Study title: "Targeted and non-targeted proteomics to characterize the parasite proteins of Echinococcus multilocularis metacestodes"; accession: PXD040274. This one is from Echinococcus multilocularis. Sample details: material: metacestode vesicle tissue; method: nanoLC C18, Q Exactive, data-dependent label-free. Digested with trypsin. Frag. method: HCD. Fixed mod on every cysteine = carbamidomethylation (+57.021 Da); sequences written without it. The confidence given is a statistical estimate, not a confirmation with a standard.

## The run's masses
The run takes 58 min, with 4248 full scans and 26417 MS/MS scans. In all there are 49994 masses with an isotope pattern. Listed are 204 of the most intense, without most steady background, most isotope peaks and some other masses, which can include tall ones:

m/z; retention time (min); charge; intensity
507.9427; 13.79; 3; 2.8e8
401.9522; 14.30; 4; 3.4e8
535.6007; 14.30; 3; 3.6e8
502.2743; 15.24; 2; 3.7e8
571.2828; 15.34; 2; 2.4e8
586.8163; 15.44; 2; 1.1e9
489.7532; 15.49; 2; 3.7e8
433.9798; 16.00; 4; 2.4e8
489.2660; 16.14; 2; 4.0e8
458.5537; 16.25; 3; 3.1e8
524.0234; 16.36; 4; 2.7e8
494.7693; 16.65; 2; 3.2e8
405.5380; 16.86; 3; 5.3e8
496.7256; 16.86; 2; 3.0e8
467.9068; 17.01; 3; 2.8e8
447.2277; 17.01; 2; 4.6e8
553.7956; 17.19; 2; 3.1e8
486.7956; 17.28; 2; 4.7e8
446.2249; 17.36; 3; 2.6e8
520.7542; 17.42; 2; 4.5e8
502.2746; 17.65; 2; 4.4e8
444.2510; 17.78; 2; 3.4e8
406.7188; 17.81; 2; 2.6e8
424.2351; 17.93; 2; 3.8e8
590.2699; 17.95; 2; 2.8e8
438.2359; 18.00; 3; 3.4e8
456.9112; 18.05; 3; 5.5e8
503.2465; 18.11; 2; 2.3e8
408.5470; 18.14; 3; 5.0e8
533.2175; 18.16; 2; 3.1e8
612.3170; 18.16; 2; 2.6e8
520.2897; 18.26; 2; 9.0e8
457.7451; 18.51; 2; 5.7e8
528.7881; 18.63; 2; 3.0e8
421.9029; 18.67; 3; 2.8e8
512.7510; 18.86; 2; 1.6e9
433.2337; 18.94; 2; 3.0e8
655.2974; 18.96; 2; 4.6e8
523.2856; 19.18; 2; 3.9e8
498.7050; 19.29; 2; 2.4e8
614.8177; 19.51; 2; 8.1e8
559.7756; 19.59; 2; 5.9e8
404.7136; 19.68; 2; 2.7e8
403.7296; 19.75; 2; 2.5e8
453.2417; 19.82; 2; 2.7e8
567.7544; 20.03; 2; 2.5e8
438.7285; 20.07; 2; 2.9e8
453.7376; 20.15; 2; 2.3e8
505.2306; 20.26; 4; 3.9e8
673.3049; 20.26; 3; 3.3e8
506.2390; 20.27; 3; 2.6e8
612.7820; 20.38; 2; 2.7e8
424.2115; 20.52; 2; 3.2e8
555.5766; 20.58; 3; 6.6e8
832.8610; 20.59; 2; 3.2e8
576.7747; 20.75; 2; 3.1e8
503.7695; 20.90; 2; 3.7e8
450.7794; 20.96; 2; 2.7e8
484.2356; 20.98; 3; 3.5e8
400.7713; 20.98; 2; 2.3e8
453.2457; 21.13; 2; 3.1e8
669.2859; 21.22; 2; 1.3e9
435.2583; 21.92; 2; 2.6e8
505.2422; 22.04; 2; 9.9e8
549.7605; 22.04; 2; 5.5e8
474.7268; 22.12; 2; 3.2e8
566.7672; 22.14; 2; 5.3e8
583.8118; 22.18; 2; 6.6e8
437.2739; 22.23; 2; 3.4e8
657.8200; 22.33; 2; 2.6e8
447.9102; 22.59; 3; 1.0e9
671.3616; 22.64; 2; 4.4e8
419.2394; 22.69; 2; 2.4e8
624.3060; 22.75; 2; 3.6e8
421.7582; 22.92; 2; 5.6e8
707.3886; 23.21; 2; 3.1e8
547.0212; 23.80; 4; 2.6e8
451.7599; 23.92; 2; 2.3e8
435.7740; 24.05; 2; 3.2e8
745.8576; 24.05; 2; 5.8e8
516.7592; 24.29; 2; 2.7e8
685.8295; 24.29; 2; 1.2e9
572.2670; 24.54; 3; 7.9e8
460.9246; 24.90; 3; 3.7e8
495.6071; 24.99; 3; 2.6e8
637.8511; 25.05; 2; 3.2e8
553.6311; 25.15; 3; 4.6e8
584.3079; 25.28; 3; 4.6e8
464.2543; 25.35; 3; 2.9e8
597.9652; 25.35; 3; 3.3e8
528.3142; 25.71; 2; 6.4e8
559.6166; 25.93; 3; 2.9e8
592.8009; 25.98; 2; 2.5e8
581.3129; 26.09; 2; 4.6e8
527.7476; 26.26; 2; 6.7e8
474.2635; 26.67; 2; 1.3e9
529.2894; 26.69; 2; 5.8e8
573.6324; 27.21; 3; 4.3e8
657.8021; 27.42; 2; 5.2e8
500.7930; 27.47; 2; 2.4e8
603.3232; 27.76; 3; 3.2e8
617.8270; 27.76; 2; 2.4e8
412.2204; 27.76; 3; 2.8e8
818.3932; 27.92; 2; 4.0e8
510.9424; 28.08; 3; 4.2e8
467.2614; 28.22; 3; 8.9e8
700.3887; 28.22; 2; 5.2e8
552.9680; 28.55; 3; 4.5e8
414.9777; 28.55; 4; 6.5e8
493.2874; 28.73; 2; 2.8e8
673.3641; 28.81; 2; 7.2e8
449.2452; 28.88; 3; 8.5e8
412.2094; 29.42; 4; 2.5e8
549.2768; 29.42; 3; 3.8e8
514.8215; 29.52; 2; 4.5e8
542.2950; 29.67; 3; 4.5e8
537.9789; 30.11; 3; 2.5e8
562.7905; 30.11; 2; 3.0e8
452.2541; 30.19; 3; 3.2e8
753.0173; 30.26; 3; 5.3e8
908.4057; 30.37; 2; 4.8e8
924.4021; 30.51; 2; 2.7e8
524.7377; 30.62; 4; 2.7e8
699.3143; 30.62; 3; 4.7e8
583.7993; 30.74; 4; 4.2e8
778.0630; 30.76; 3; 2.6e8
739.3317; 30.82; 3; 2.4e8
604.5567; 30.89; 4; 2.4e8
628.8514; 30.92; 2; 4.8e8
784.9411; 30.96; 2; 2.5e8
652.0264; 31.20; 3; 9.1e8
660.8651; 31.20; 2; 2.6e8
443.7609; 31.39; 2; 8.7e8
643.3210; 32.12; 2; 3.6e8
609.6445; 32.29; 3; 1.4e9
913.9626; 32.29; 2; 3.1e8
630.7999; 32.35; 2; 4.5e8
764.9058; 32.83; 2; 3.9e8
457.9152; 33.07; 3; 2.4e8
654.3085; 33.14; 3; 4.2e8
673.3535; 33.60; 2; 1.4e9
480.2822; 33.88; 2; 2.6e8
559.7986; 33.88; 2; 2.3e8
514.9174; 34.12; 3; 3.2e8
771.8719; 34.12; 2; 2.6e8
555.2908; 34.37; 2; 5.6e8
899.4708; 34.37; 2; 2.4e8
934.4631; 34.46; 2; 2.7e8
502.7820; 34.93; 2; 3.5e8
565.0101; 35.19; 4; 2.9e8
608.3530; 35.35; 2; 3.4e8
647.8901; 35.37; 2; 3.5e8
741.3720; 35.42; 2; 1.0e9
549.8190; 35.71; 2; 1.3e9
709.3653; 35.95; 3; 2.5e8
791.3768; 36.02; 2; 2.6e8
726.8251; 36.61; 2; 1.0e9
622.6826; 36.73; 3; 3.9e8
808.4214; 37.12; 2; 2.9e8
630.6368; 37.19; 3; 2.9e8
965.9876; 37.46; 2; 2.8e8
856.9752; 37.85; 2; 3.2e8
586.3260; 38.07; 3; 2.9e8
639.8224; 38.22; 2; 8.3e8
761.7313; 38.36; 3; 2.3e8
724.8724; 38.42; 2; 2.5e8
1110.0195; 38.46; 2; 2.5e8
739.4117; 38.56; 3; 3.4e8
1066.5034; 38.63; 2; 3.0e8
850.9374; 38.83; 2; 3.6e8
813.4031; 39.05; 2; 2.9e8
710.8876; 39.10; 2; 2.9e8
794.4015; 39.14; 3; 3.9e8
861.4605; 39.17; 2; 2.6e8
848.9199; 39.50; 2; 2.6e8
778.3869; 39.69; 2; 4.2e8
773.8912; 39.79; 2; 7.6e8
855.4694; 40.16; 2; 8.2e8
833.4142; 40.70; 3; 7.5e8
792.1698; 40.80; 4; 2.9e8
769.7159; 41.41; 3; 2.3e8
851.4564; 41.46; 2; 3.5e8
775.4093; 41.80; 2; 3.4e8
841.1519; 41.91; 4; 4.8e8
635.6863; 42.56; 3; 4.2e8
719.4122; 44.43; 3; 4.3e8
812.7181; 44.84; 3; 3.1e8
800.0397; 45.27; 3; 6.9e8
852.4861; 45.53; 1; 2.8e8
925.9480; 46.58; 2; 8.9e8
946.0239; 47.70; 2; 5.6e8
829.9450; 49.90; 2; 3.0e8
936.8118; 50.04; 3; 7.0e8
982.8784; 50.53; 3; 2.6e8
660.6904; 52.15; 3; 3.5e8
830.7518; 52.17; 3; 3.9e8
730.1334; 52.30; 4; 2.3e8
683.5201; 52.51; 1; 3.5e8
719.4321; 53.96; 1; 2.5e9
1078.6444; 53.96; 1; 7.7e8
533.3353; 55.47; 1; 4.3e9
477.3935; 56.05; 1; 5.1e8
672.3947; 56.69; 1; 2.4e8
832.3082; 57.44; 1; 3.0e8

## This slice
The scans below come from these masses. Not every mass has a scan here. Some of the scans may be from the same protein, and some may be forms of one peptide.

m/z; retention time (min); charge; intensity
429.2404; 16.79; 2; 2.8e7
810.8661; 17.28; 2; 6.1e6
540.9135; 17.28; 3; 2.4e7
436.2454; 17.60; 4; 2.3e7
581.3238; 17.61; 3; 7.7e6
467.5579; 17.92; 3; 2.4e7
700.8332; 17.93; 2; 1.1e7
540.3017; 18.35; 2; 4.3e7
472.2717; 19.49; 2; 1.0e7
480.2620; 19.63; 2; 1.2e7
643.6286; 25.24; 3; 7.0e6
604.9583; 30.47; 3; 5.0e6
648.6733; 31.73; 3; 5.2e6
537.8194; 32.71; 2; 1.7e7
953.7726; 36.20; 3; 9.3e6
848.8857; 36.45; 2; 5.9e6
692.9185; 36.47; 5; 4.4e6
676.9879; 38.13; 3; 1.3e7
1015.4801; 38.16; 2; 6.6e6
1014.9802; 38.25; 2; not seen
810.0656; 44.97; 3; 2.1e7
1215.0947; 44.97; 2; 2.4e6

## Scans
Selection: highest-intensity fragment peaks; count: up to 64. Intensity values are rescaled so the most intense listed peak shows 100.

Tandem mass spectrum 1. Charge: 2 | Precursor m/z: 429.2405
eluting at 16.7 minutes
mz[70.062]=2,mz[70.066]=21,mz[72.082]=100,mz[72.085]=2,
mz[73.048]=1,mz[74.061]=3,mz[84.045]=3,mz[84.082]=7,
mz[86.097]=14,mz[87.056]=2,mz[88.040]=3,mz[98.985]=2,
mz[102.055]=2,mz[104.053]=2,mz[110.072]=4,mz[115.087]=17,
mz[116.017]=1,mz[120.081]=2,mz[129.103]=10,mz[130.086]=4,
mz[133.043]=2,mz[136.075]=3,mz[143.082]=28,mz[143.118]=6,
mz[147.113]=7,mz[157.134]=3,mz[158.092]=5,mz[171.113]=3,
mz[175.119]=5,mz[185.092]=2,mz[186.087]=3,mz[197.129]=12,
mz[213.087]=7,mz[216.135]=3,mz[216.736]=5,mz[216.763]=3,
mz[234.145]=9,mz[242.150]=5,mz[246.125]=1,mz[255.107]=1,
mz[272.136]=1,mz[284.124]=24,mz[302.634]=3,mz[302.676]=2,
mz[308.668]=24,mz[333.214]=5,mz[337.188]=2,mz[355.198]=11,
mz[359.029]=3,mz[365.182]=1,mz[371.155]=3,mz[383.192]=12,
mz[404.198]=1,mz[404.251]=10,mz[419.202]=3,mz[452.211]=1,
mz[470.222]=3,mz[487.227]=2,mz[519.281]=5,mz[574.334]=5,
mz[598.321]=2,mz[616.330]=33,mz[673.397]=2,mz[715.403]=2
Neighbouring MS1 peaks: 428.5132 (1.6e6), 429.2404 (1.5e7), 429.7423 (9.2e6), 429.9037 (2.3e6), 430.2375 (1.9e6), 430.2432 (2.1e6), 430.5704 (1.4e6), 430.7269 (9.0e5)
Match: AAVPDAVSK
Estimated probability: 99%
Next best: none
Interpreted peaks:
147.113  y1 +K
234.145  y2 +S
333.214  y3 +V
404.251  y4 +A
519.281  y5 +D
616.330  y6 +P
308.668  y6++
715.403  y7 +V
143.082  b2 +AA
242.150  b3 +V
129.103  y1-H2O
130.086  y1-NH3
216.135  y2-H2O
598.321  y6-H2O
115.087  a2
143.118  internal-AV-CO
171.113  internal-AV
185.092  internal-PD-CO
197.129  internal-VP
213.087  internal-PD
284.124  internal-PDA
383.192  internal-AVPD
470.222  internal-PDAVS
70.066  imm. P
72.082  imm. V
84.082  imm. K-NH3
88.040  imm. D

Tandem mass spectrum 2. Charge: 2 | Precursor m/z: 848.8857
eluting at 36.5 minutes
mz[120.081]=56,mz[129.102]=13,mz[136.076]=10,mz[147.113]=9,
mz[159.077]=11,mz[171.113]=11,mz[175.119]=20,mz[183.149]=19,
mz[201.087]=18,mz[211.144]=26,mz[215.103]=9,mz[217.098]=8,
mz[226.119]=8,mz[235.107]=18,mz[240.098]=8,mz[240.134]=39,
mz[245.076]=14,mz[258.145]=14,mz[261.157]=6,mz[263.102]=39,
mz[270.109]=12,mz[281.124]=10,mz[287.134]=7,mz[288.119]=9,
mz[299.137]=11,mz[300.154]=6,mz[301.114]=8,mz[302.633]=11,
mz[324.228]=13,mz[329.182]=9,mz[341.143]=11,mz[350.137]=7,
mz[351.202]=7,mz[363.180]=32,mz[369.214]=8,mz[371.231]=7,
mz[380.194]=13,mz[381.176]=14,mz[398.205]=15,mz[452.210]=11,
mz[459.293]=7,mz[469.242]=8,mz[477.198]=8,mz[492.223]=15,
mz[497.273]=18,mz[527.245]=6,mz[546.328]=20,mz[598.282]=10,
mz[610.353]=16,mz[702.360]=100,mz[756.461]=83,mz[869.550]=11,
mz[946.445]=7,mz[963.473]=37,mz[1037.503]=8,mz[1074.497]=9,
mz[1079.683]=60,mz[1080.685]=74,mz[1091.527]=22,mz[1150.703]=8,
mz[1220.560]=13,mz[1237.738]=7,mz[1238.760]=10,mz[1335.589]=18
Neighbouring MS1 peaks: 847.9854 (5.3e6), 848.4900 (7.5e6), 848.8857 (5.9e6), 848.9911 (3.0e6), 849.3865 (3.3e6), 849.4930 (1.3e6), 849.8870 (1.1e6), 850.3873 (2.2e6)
Match: FDVDEQNFPIEGMR
Estimated probability: 99%
Next best: none
Interpreted peaks:
175.119  y1 +R
363.180  y3 +GM
492.223  y4 +E
702.360  y6 +PI
963.473  y8 +NF
1091.527  y9 +Q
1220.560  y10 +E
1335.589  y11 +D
263.102  b2 +FD
477.198  b4 +VD
946.445  y8-NH3
1074.497  y9-NH3
235.107  a2
300.154  internal-IEG
120.081  imm. F
Probable second peptide in the scan: GTVAESAPIIPISAQLK/2 at m/z 847.99, with y1 147.113, b2 159.077, b3 258.145, b4 329.182, y4 459.293, y5 546.328, y7 756.461, y8 869.550, y10 1079.683

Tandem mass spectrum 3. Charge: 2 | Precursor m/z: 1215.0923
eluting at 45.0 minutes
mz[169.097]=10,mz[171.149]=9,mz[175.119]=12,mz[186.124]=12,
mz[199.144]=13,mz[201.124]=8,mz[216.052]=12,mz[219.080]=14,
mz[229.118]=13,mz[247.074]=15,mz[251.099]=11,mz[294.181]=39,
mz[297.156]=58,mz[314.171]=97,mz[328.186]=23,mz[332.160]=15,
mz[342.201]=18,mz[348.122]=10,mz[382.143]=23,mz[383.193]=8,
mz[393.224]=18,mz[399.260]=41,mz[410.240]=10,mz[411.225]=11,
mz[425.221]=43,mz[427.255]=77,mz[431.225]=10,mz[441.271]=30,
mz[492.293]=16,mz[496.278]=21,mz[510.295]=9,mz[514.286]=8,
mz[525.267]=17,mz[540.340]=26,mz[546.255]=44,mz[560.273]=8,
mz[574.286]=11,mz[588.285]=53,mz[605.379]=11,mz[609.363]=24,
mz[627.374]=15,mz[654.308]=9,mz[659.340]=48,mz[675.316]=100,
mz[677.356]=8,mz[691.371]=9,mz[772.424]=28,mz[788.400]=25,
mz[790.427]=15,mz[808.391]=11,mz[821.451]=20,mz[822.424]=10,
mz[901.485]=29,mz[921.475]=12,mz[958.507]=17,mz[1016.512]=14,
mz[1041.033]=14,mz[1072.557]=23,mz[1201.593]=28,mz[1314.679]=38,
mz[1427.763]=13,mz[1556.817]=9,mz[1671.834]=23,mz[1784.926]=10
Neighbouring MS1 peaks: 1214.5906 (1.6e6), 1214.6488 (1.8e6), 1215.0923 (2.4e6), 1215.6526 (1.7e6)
Match: DMTPAQIDEILENHSEIVFAR via the M+1 peak
Estimated probability: 99%
Next best: none
Interpreted peaks:
175.119  y1 +R
393.224  y3 +FA
492.293  y4 +V
605.379  y5 +I
821.451  y7 +SE
958.507  y8 +H
1072.557  y9 +N
1201.593  y10 +E
1314.679  y11 +L
1427.763  y12 +I
1556.817  y13 +E
1671.834  y14 +D
1784.926  y15 +I
1041.033  y18++ +PAQ
247.074  b2 +DM
348.122  b3 +T
219.080  a2
297.156  internal-PAQ
342.201  internal-EIV
410.240  internal-PAQI
525.267  internal-PAQID
654.308  internal-PAQIDE

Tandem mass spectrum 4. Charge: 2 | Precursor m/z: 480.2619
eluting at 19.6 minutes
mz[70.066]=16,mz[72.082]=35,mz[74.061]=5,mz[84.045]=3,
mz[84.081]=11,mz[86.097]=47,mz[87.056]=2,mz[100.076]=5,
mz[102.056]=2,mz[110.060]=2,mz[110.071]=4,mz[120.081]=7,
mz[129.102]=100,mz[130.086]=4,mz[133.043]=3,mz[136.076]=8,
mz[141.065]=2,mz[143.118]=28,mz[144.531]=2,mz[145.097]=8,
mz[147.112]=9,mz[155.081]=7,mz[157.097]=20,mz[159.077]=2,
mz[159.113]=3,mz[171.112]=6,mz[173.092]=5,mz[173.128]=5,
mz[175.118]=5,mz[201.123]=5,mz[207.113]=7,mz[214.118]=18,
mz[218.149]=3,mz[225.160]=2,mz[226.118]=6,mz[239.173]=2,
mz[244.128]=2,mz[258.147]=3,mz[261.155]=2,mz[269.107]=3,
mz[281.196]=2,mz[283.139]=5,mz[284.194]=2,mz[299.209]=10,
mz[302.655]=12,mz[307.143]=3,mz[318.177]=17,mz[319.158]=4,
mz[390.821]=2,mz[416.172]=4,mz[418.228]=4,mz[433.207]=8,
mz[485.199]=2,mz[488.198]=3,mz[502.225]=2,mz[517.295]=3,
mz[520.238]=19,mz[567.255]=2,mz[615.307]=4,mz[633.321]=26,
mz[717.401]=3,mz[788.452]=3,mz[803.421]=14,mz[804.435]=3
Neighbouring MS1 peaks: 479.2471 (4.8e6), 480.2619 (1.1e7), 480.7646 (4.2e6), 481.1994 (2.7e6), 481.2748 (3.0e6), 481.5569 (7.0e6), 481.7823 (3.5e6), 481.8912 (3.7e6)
Match: GVGIISDGNK
Estimated probability: 99%
Next best: none
Interpreted peaks:
147.112  y1 +K
261.155  y2 +N
318.177  y3 +G
433.207  y4 +D
520.238  y5 +S
633.321  y6 +I
803.421  y8 +GI
157.097  b2 +GV
214.118  b3 +G
130.086  y1-NH3
244.128  y2-NH3
416.172  y4-NH3
502.225  y5-H2O
615.307  y6-H2O
129.102  a2
143.118  internal-GI-CO
171.112  internal-GI
173.128  internal-IS-CO
201.123  internal-IS
284.194  internal-GII
72.082  imm. V
84.081  imm. K-NH3
86.097  imm. L/I
87.056  imm. N

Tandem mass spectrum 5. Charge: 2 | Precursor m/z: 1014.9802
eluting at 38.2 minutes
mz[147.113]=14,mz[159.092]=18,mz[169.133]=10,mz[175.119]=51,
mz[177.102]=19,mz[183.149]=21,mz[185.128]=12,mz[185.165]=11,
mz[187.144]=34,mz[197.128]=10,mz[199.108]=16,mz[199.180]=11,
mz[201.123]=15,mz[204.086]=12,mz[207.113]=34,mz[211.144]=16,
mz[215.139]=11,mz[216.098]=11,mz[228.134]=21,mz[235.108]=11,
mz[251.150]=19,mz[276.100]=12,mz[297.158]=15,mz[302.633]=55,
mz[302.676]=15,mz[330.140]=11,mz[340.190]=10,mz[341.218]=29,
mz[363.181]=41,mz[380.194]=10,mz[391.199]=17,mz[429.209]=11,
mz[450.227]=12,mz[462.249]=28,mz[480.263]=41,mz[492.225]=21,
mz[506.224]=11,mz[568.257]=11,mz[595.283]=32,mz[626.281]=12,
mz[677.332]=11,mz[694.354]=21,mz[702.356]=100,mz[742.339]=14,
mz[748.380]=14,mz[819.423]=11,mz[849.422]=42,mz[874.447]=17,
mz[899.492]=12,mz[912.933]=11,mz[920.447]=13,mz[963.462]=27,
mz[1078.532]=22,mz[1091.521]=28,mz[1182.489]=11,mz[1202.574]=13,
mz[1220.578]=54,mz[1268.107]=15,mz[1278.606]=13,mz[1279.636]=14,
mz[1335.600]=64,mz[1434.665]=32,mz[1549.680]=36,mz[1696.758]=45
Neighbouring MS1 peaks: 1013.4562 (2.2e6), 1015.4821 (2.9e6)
Against scan 2, this peptide measures about 332.19 Da heavier. Shared peaks include scan 2's y1, y3, y4, y6, y8, y9, y10 and y11. Moved by the same mass: that scan's b2 to 595.283 (b5 here).
Match: GFKFDVDEQNFPIEGMR
Estimated probability: 99%
Next best: none
Interpreted peaks:
175.119  y1 +R
363.181  y3 +GM
492.225  y4 +E
702.356  y6 +PI
849.422  y7 +F
963.462  y8 +N
1091.521  y9 +Q
1220.578  y10 +E
1335.600  y11 +D
1434.665  y12 +V
1549.680  y13 +D
1696.758  y14 +F
912.933  y15++ +K
480.263  b4
595.283  b5 +D
694.354  b6 +V
1202.574  y10-H2O
462.249  b4-H2O
677.332  b6-NH3
177.102  a2
183.149  internal-PI-CO
211.144  internal-PI
391.199  internal-KFD

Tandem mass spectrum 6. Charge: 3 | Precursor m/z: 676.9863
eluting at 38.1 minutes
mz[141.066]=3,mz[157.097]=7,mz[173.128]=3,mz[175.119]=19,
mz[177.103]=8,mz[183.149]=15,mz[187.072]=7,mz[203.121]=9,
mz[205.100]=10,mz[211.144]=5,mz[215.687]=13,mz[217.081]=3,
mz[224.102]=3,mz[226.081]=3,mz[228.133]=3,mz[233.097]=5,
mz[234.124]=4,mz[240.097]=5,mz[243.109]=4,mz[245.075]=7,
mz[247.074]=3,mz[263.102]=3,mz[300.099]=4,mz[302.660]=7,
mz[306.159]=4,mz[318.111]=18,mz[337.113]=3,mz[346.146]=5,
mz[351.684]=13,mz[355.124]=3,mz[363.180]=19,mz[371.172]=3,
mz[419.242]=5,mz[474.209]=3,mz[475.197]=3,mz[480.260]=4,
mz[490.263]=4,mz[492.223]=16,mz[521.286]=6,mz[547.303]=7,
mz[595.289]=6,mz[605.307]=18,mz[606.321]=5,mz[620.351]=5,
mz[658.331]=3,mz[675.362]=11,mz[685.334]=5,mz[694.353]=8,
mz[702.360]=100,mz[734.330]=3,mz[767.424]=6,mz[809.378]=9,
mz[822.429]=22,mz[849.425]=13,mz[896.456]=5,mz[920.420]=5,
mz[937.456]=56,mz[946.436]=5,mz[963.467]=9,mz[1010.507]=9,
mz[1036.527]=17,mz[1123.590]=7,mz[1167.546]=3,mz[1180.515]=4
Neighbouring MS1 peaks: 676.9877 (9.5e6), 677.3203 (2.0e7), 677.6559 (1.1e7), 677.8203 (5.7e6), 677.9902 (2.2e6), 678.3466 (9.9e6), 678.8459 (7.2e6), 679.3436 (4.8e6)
Same neutral mass as scan 5, at another charge and at about the same time. The peaks in common include scan 5's b5, b6, y1, y3, y4, y6, y7 and y8.
Match: GFKFDVDEQNFPIEGMR
Estimated probability: 99%
Next best: none
Interpreted peaks:
175.119  y1 +R
306.159  y2 +M
363.180  y3 +G
492.223  y4 +E
605.307  y5 +I
702.360  y6 +P
351.684  y6++
849.425  y7 +F
963.467  y8 +N
205.100  b2 +GF
480.260  b4 +KF
595.289  b5 +D
694.353  b6 +V
809.378  b7 +D
1180.515  b10 +EQN
474.209  y4-H2O
475.197  y4-NH3
685.334  y6-NH3
946.436  y8-NH3
920.420  b8-H2O
177.103  a2
183.149  internal-PI-CO
187.072  internal-EG
211.144  internal-PI
217.081  internal-DE-CO
243.109  internal-QN
245.075  internal-DE
263.102  internal-FD
300.099  internal-EGM-H2O
318.111  internal-EGM
490.263  internal-KFDV

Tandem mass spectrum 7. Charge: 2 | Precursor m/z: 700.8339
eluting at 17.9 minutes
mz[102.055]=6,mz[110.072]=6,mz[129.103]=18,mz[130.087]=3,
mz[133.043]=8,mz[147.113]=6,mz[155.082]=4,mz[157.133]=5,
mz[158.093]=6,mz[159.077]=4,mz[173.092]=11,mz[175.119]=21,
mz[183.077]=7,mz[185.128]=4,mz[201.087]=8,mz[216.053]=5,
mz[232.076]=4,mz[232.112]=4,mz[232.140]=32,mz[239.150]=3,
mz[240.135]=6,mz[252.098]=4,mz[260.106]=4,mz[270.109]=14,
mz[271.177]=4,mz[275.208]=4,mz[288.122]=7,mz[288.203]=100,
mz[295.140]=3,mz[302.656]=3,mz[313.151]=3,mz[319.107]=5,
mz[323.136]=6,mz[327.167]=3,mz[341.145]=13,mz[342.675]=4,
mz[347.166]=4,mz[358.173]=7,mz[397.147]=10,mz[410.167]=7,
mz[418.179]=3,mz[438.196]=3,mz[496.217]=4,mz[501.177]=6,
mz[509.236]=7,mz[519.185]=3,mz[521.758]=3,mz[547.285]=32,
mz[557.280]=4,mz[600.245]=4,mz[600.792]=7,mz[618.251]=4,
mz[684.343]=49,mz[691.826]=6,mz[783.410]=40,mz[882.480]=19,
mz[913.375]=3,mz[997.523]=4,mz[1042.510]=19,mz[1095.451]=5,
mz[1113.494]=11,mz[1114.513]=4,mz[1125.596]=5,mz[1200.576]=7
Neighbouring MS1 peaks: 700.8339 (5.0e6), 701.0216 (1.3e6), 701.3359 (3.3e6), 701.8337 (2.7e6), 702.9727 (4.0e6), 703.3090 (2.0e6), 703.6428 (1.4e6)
Match: EASACVVHGSDLR
Estimated probability: 99%
Next best: none
Interpreted peaks:
175.119  y1 +R
288.203  y2 +L
547.285  y5 +GSD
684.343  y6 +H
342.675  y6++
783.410  y7 +V
882.480  y8 +V
1042.510  y9 +C
521.758  y9++
557.280  y10++ +A
1200.576  y11 +S
600.792  y11++
201.087  b2 +EA
288.122  b3 +S
519.185  b5 +AC
618.251  b6 +V
158.093  y1-NH3
271.177  y2-NH3
183.077  b2-H2O
270.109  b3-H2O
341.145  b4-H2O
501.177  b5-H2O
600.245  b6-H2O
1095.451  b11-H2O
102.055  a1
173.092  a2
691.826  p-H2O++
159.077  internal-AS
232.076  internal-AC
232.112  internal-CV-CO
260.106  internal-CV
319.107  internal-SAC
397.147  internal-HGSD
418.179  internal-SACV
110.072  imm. H
133.043  imm. C(cam)

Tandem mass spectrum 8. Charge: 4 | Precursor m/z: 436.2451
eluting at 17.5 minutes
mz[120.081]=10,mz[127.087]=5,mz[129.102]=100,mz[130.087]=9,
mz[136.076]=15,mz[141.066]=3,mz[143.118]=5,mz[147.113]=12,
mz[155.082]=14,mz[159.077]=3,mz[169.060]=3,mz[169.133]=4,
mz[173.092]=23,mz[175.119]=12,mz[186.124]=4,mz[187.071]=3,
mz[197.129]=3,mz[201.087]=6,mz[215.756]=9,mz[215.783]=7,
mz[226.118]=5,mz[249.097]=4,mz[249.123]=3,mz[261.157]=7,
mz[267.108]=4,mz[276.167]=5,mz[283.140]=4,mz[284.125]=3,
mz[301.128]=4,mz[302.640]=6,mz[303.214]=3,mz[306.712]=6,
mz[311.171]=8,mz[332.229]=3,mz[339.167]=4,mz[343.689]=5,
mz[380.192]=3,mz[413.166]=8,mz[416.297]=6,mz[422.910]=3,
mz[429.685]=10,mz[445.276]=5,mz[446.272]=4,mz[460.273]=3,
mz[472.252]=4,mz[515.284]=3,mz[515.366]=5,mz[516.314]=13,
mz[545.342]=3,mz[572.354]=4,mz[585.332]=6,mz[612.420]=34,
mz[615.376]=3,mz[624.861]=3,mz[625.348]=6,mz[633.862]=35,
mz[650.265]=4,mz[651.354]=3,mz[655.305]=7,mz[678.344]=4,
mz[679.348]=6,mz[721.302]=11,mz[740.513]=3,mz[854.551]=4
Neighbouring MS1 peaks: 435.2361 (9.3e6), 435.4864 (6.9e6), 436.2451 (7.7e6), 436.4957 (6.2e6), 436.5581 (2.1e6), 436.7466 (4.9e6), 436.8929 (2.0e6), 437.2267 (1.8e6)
Match: AEFKPGEENKPVLKR
Estimated probability: 99%
Next best: none
Interpreted peaks:
175.119  y1 +R
303.214  y2 +K
416.297  y3 +L
515.366  y4 +V
612.420  y5 +P
306.712  y5++
740.513  y6 +K
854.551  y7 +N
585.332  y10++ +GEE
633.862  y11++ +P
422.910  y11+++
201.087  b2 +AE
624.861  y11-H2O++
625.348  y11-NH3++
173.092  a2
284.125  internal-PGE
413.166  internal-PGEE
655.305  internal-PGEENK
120.081  imm. F

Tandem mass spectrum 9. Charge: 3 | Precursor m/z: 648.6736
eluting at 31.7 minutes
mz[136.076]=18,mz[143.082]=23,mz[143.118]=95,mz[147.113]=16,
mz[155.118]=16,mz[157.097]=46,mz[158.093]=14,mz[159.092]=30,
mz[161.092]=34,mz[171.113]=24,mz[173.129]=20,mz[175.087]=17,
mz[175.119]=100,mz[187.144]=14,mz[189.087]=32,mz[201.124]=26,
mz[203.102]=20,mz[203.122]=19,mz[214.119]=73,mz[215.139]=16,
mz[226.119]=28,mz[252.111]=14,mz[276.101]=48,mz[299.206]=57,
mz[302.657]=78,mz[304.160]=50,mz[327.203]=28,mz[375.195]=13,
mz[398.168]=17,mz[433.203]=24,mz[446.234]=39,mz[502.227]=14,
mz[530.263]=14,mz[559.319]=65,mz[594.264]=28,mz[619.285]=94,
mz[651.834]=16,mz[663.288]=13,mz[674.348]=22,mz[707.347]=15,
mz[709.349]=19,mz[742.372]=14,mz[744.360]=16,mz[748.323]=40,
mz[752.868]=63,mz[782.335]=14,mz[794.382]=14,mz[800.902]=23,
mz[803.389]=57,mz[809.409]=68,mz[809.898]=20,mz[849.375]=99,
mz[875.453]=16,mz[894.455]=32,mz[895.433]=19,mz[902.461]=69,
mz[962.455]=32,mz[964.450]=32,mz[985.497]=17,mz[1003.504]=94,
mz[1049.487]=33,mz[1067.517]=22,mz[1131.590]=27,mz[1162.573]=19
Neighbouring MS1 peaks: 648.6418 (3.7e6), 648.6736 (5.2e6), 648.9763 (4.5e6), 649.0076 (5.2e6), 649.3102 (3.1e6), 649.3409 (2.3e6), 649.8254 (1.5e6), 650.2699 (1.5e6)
Relative to scan 4, this peptide measures about 984.49 Da heavier. Shared peaks include that scan's b2 and b3. Shifted by that mass: scan 4's y1 to 1131.590 (y10 here).
Match: GVGIISDGNKTVEDIAAER
Estimated probability: 99%
Next best: none
Interpreted peaks:
175.119  y1 +R
304.160  y2 +E
375.195  y3 +A
446.234  y4 +A
559.319  y5 +I
674.348  y6 +D
803.389  y7 +E
902.461  y8 +V
1003.504  y9 +T
1131.590  y10 +K
651.834  y12++ +GN
709.349  y13++ +D
752.868  y14++ +S
809.409  y15++ +I
894.455  y17++ +GI
157.097  b2 +GV
214.119  b3 +G
327.203  b4 +I
158.093  y1-NH3
985.497  y9-H2O
744.360  y14-NH3++
800.902  y15-NH3++
299.206  a4
143.082  internal-AA
143.118  internal-GI-CO
171.113  internal-GI
173.129  internal-IS-CO
201.124  internal-IS
Probable second peptide in the scan: STLDNHNLSITEWEER/3 at m/z 648.64, with b2 189.087, y3 433.203, y4 619.285, y5 748.323, y6 849.375, b8 895.433, y7 962.455, y8 1049.487, y9 1162.573

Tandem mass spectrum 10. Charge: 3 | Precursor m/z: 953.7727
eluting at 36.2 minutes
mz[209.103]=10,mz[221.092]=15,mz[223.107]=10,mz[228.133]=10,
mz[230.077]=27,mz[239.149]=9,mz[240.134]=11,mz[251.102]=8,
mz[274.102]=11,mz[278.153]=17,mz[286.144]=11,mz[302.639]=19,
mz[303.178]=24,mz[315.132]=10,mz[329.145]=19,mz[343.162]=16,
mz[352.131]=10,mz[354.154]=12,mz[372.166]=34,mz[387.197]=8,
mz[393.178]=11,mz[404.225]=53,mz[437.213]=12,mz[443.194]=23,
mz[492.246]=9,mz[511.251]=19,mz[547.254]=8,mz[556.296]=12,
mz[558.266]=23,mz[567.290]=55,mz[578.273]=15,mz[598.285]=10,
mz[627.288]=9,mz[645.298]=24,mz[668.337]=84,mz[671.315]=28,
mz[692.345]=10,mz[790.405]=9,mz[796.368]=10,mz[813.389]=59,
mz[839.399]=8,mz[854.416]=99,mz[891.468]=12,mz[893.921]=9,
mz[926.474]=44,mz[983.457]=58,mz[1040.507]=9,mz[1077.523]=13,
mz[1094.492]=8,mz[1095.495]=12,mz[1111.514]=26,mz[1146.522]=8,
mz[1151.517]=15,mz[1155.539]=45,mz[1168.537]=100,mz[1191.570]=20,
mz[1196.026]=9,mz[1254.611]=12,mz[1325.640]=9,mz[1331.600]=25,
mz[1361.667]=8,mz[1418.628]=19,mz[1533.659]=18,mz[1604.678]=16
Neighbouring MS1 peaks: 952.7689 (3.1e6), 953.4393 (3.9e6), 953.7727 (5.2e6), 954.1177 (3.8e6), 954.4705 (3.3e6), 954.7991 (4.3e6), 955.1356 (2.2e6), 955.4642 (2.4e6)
Match: KQWDSPAINDVADSYGQEWTYTQR via the M+1 peak
Estimated probability: 99%
Next best: none
Interpreted peaks:
303.178  y2 +QR
404.225  y3 +T
567.290  y4 +Y
668.337  y5 +T
854.416  y6 +W
983.457  y7 +E
1111.514  y8 +Q
1168.537  y9 +G
1331.600  y10 +Y
1418.628  y11 +S
1533.659  y12 +D
1604.678  y13 +A
558.266  b4
645.298  b5 +S
813.389  b7 +PA
926.474  b8 +I
1040.507  b9 +N
1155.539  b10 +D
578.273  b10++
1254.611  b11 +V
1325.640  b12 +A
1146.522  b20++
387.197  y3-NH3
1094.492  y8-NH3
547.254  y8-H2O++
1151.517  y9-NH3
239.149  b2-H2O
240.134  b2-NH3
627.288  b5-H2O
796.368  b7-NH3
221.092  internal-YG
223.107  internal-SY-CO
228.133  internal-IN
230.077  internal-ND
251.102  internal-SY
274.102  internal-ADS
315.132  internal-GQE
329.145  internal-NDV
343.162  internal-IND
393.178  internal-YTQ
511.251  internal-PAIND
1095.495  y8-NH3 isotope

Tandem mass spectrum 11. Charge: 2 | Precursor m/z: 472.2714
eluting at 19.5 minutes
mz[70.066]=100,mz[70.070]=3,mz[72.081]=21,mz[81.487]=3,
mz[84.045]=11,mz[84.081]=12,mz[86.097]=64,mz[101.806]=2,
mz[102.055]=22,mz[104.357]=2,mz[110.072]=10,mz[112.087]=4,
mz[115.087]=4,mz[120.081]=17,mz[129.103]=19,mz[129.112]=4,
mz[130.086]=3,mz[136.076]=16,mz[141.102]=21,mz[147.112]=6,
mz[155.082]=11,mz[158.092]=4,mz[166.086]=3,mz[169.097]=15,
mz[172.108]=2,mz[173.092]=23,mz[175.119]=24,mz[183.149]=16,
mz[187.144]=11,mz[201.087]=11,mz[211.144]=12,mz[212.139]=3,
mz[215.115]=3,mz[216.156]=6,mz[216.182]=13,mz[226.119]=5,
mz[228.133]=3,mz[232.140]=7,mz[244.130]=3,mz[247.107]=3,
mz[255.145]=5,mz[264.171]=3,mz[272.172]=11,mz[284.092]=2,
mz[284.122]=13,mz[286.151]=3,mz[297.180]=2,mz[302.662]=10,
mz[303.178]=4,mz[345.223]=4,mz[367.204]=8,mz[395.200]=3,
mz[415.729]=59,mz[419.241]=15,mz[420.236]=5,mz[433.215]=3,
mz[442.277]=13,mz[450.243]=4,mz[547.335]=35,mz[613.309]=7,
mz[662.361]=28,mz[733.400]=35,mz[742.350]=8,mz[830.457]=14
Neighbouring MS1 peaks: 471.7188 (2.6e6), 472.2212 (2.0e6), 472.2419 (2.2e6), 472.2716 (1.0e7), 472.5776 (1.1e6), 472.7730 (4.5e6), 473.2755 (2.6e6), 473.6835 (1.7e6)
Match: LPADKFPR
Estimated probability: 99%
Next best: none
Interpreted peaks:
175.119  y1 +R
272.172  y2 +P
419.241  y3 +F
547.335  y4 +K
662.361  y5 +D
733.400  y6 +A
367.204  y6++
830.457  y7 +P
415.729  y7++
211.144  b2 +LP
158.092  y1-NH3
255.145  y2-NH3
264.171  b3-H2O
183.149  a2
141.102  internal-PA-CO
169.097  internal-PA
244.130  internal-DK
284.122  internal-PAD
70.066  imm. P
84.081  imm. K-NH3
86.097  imm. L/I
112.087  imm. R-NH3
120.081  imm. F
129.112  imm. R

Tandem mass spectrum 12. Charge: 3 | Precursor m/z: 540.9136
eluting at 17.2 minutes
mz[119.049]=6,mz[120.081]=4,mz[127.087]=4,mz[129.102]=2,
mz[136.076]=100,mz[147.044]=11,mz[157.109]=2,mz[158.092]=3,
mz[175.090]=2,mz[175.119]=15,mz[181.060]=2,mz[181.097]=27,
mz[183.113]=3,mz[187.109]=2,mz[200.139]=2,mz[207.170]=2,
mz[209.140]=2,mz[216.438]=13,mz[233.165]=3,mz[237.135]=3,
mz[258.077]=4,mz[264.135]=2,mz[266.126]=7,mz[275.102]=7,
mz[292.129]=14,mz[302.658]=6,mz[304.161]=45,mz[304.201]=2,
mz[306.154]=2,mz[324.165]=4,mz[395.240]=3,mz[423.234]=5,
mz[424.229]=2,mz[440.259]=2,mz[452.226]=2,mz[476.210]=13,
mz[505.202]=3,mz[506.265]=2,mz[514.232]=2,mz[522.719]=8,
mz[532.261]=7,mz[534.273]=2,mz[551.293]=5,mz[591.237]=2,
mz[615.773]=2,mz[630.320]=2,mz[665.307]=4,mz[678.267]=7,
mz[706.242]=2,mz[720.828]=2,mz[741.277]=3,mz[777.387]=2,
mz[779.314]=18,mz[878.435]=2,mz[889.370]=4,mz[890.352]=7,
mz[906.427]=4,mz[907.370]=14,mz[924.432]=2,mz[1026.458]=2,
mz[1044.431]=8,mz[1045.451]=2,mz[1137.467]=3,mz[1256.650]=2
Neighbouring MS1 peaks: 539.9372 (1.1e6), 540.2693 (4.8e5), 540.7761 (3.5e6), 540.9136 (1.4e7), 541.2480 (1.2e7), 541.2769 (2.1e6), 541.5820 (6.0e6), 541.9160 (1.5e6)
Match: YQVSVHQTSDGDER
Estimated probability: 99%
Next best: none
Interpreted peaks:
175.119  y1 +R
304.161  y2 +E
476.210  y4 +GD
591.237  y5 +D
678.267  y6 +S
779.314  y7 +T
907.370  y8 +Q
1044.431  y9 +H
522.719  y9++
615.773  y11++ +SV
665.307  y12++ +V
292.129  b2 +YQ
157.109  y1-H2O
158.092  y1-NH3
889.370  y8-H2O
890.352  y8-NH3
275.102  b2-NH3
264.135  a2
187.109  internal-VS
209.140  internal-VH-CO
237.135  internal-VH
266.126  internal-HQ
306.154  internal-SVH-H2O
324.165  internal-SVH
423.234  internal-VSVH
452.226  internal-SVHQ
136.076  imm. Y

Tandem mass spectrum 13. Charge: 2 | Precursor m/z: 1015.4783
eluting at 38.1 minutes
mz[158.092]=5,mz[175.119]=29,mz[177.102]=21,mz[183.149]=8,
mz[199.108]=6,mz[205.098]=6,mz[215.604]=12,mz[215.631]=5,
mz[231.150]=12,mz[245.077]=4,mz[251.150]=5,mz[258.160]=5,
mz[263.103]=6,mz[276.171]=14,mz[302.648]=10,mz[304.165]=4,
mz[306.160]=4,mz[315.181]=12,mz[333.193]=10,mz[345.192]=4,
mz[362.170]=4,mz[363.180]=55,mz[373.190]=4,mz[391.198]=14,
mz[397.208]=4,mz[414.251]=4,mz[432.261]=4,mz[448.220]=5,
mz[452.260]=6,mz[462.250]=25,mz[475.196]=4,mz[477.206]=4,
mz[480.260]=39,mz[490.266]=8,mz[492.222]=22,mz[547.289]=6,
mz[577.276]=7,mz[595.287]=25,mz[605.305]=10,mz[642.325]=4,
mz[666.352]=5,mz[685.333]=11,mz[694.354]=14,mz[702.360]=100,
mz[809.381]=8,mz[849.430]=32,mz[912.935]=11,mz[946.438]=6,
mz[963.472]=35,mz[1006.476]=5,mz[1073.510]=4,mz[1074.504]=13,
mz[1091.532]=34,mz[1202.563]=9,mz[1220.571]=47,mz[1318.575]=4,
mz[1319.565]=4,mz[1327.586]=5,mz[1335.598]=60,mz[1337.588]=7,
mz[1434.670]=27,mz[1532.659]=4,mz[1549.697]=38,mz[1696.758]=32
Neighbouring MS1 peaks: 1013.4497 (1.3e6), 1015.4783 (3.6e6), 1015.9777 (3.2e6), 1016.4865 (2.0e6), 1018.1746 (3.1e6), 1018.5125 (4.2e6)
Match: GFKFDVDEQNFPIEGMR via the M+1 peak
Estimated probability: 99%
Next best: none
Interpreted peaks:
175.119  y1 +R
306.160  y2 +M
363.180  y3 +G
492.222  y4 +E
605.305  y5 +I
702.360  y6 +P
849.430  y7 +F
963.472  y8 +N
1091.532  y9 +Q
1220.571  y10 +E
1335.598  y11 +D
1434.670  y12 +V
1549.697  y13 +D
1696.758  y14 +F
912.935  y15++ +K
205.098  b2 +GF
333.193  b3 +K
480.260  b4 +F
595.287  b5 +D
694.354  b6 +V
809.381  b7 +D
1327.586  b11
158.092  y1-NH3
475.196  y4-NH3
685.333  y6-NH3
946.438  y8-NH3
1073.510  y9-H2O
1074.504  y9-NH3
1202.563  y10-H2O
1318.575  y11-NH3
1532.659  y13-NH3
315.181  b3-H2O
462.250  b4-H2O
577.276  b5-H2O
177.102  a2
1006.476  p-NH3++
245.077  internal-DE
263.103  internal-FD
276.171  internal-FK
362.170  internal-FDV
391.198  internal-KFD
397.208  internal-PIEG
490.266  internal-KFDV

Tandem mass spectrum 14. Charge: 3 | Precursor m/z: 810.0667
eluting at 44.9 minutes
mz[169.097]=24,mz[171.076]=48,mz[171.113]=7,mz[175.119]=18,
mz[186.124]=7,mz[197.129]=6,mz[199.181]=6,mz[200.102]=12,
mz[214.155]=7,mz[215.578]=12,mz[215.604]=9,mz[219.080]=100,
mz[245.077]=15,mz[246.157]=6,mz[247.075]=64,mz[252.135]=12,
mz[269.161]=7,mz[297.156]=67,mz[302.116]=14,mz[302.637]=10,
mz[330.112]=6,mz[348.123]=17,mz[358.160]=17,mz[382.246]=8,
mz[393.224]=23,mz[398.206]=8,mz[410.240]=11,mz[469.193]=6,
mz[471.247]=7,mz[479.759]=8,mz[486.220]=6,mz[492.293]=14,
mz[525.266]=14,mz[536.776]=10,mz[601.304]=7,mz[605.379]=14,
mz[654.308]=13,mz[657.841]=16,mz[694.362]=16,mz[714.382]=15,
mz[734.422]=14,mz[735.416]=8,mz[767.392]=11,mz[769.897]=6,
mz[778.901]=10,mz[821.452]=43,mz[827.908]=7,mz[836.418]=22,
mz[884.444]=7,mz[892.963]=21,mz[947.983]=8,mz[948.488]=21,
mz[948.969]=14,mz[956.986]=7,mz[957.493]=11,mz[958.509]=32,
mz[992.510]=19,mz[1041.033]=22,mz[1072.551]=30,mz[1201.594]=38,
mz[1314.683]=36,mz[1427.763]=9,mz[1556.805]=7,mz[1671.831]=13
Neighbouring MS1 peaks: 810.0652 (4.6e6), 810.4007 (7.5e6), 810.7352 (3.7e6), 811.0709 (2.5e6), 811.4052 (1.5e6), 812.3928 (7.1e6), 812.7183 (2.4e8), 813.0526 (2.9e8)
Match: DMTPAQIDEILENHSEIVFAR
Estimated probability: 99%
Next best: none
Interpreted peaks:
175.119  y1 +R
246.157  y2 +A
393.224  y3 +F
492.293  y4 +V
605.379  y5 +I
734.422  y6 +E
821.452  y7 +S
958.509  y8 +H
479.759  y8++
1072.551  y9 +N
536.776  y9++
1201.594  y10 +E
601.304  y10++
1314.683  y11 +L
657.841  y11++
1427.763  y12 +I
714.382  y12++
1556.805  y13 +E
778.901  y13++
1671.831  y14 +D
836.418  y14++
892.963  y15++ +I
956.986  y16++ +Q
992.510  y17++ +A
1041.033  y18++ +P
694.362  y18+++
247.075  b2 +DM
348.123  b3 +T
471.247  y8-NH3++
769.897  y13-H2O++
827.908  y14-NH3++
884.444  y15-NH3++
947.983  y16-H2O++
948.488  y16-NH3++
330.112  b3-H2O
219.080  a2
169.097  internal-PA
200.102  internal-AQ
245.077  internal-DE
297.156  internal-PAQ
358.160  internal-IDE
398.206  internal-TPAQ
410.240  internal-PAQI
486.220  internal-QIDE
525.266  internal-PAQID
654.308  internal-PAQIDE
957.493  y16++ isotope

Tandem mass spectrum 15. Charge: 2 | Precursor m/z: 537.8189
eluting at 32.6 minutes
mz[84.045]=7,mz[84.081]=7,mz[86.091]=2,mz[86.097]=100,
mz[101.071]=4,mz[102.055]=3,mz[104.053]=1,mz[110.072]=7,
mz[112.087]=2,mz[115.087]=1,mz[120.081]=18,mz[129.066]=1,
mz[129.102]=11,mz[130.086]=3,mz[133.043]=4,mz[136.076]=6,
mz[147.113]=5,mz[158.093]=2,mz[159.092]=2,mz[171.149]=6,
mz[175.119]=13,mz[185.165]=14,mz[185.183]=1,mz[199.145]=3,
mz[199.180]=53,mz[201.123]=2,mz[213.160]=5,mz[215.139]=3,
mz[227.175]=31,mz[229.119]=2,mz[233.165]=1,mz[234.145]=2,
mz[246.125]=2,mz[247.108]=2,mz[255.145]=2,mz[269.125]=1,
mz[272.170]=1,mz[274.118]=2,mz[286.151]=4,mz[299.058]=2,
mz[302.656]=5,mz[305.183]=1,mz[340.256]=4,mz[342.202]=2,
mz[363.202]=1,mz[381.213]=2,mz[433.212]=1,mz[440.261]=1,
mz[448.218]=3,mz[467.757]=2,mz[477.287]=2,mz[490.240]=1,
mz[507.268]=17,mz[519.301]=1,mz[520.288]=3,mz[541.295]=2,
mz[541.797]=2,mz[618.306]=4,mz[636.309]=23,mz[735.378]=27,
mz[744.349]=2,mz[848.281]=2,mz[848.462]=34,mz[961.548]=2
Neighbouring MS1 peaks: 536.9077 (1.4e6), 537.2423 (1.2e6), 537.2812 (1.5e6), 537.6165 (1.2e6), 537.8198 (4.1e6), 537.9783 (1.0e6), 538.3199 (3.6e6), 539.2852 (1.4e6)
Match: LIIVEGFQR
Estimated probability: 99%
Next best: none
Interpreted peaks:
175.119  y1 +R
507.268  y4 +GFQ
636.309  y5 +E
735.378  y6 +V
848.462  y7 +I
961.548  y8 +I
227.175  b2 +LI
340.256  b3 +I
158.093  y1-NH3
286.151  y2-NH3
490.240  y4-NH3
199.180  a2
185.165  internal-IV-CO
201.123  internal-VE-CO
213.160  internal-IV
229.119  internal-VE
342.202  internal-IVE
84.045  imm. E-H2O
86.097  imm. L/I
101.071  imm. Q
102.055  imm. E
112.087  imm. R-NH3
120.081  imm. F

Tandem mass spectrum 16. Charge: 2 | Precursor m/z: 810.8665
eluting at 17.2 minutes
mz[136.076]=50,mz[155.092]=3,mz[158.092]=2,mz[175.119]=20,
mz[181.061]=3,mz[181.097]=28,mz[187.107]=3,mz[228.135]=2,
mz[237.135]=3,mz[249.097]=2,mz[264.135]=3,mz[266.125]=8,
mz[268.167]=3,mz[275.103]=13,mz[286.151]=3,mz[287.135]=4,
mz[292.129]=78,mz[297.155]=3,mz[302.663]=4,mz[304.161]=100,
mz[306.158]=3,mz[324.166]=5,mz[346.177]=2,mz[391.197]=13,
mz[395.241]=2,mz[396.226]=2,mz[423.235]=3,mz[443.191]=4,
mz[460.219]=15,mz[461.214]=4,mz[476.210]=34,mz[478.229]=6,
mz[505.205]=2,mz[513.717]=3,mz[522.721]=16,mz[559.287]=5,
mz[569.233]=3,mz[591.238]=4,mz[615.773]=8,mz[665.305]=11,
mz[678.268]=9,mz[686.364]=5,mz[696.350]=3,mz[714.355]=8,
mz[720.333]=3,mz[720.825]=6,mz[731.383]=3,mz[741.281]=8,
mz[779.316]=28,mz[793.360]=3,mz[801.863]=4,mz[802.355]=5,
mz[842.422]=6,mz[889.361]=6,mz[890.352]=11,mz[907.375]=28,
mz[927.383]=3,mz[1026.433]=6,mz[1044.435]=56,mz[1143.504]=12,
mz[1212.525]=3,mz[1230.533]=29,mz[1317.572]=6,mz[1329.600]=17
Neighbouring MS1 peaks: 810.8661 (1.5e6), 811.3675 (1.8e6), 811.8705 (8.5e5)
Same neutral mass as scan 12, in a different charge state and at about the same time. Shared peaks include that scan's y5, y6, y7, y8, y9, y9++, y11++ and y12++.
Match: YQVSVHQTSDGDER
Estimated probability: 99%
Next best: none
Interpreted peaks:
175.119  y1 +R
304.161  y2 +E
476.210  y4 +GD
591.238  y5 +D
678.268  y6 +S
779.316  y7 +T
907.375  y8 +Q
1044.435  y9 +H
522.721  y9++
1143.504  y10 +V
1230.533  y11 +S
615.773  y11++
1329.600  y12 +V
665.305  y12++
292.129  b2 +YQ
391.197  b3 +V
478.229  b4 +S
714.355  b6 +VH
842.422  b7 +Q
1317.572  b12
158.092  y1-NH3
286.151  y2-H2O
287.135  y2-NH3
889.361  y8-H2O
890.352  y8-NH3
1026.433  y9-H2O
513.717  y9-H2O++
1212.525  y11-H2O
720.333  y13-H2O++
720.825  y13-NH3++
275.103  b2-NH3
460.219  b4-H2O
559.287  b5-H2O
696.350  b6-H2O
264.135  a2
686.364  a6
801.863  p-H2O++
802.355  p-NH3++
187.107  internal-VS
228.135  internal-QV
237.135  internal-VH
266.125  internal-HQ
306.158  internal-SVH-H2O
324.166  internal-SVH
423.235  internal-VSVH
136.076  imm. Y

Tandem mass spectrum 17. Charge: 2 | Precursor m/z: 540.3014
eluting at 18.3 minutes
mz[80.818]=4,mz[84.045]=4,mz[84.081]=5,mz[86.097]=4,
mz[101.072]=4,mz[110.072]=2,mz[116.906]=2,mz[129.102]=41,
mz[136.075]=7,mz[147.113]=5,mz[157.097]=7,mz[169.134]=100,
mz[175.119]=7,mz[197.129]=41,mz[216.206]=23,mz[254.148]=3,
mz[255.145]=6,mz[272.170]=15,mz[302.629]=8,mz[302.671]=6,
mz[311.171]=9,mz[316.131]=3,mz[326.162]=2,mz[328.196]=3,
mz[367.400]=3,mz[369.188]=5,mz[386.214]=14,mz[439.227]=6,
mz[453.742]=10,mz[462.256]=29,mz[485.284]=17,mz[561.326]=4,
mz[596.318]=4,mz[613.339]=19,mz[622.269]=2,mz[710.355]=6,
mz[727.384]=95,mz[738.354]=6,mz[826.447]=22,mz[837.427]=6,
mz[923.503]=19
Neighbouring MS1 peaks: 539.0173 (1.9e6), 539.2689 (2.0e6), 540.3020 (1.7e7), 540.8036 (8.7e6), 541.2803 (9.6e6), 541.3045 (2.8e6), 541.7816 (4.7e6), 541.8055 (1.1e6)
Match: GVPVNQVNPR
Estimated probability: 99%
Next best: none
Interpreted peaks:
175.119  y1 +R
272.170  y2 +P
386.214  y3 +N
485.284  y4 +V
613.339  y5 +Q
727.384  y6 +N
826.447  y7 +V
923.503  y8 +P
462.256  y8++
157.097  b2 +GV
254.148  b3 +P
255.145  y2-NH3
369.188  y3-NH3
596.318  y5-NH3
710.355  y6-NH3
453.742  y8-NH3++
129.102  a2
169.134  internal-VP-CO
197.129  internal-VP
311.171  internal-PVN
439.227  internal-PVNQ
84.045  imm. Q-NH3
101.072  imm. Q

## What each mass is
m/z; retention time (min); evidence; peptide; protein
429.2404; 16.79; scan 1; AAVPDAVSK; Sodium/potassium-transporting ATPase subunit alpha (A0A068Y2K7)
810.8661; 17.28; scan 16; YQVSVHQTSDGDER; Sodium/potassium-transporting ATPase subunit alpha (A0A068Y2K7)
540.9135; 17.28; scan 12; YQVSVHQTSDGDER; Sodium/potassium-transporting ATPase subunit alpha (A0A068Y2K7)
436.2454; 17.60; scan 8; AEFKPGEENKPVLKR; Sodium/potassium-transporting ATPase subunit alpha (A0A068Y2K7)
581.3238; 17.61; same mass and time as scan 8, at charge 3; AEFKPGEENKPVLKR; Sodium/potassium-transporting ATPase subunit alpha (A0A068Y2K7)
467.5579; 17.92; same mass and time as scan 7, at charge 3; EASACVVHGSDLR; Sodium/potassium-transporting ATPase subunit alpha (A0A068Y2K7)
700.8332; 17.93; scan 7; EASACVVHGSDLR; Sodium/potassium-transporting ATPase subunit alpha (A0A068Y2K7)
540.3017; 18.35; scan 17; GVPVNQVNPR; Sodium/potassium-transporting ATPase subunit alpha (A0A068Y2K7)
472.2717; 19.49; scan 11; LPADKFPR; Sodium/potassium-transporting ATPase subunit alpha (A0A068Y2K7)
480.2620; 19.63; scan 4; GVGIISDGNK; Sodium/potassium-transporting ATPase subunit alpha (A0A068Y2K7)
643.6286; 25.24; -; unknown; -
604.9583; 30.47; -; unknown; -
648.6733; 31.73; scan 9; GVGIISDGNKTVEDIAAER; Sodium/potassium-transporting ATPase subunit alpha (A0A068Y2K7)
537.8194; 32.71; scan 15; LIIVEGFQR; Sodium/potassium-transporting ATPase subunit alpha (A0A068Y2K7)
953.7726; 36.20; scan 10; KQWDSPAINDVADSYGQEWTYTQR via the M+1 peak; Sodium/potassium-transporting ATPase subunit alpha (A0A068Y2K7)
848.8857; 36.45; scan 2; FDVDEQNFPIEGMR; Sodium/potassium-transporting ATPase subunit alpha (A0A068Y2K7)
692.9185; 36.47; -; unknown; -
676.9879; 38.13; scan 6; GFKFDVDEQNFPIEGMR; Sodium/potassium-transporting ATPase subunit alpha (A0A068Y2K7)
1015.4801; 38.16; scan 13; GFKFDVDEQNFPIEGMR via the M+1 peak; Sodium/potassium-transporting ATPase subunit alpha (A0A068Y2K7)
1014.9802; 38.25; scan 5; GFKFDVDEQNFPIEGMR; Sodium/potassium-transporting ATPase subunit alpha (A0A068Y2K7)
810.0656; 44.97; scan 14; DMTPAQIDEILENHSEIVFAR; Sodium/potassium-transporting ATPase subunit alpha (A0A068Y2K7)
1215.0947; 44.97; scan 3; DMTPAQIDEILENHSEIVFAR via the M+1 peak; Sodium/potassium-transporting ATPase subunit alpha (A0A068Y2K7)

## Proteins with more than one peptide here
- Scans 1, 2, 3, 4, 5, 6, 7, 8, 9, 10, 11, 12, 13, 14, 15, 16 and 17: 13 peptides of Sodium/potassium-transporting ATPase subunit alpha (EmuJ_000342600, A0A068Y2K7). These scans cover residues 434-448, 491-504, 562-586, 599-607, 632-694, 701-709 and 890-913 of its 1026 residues.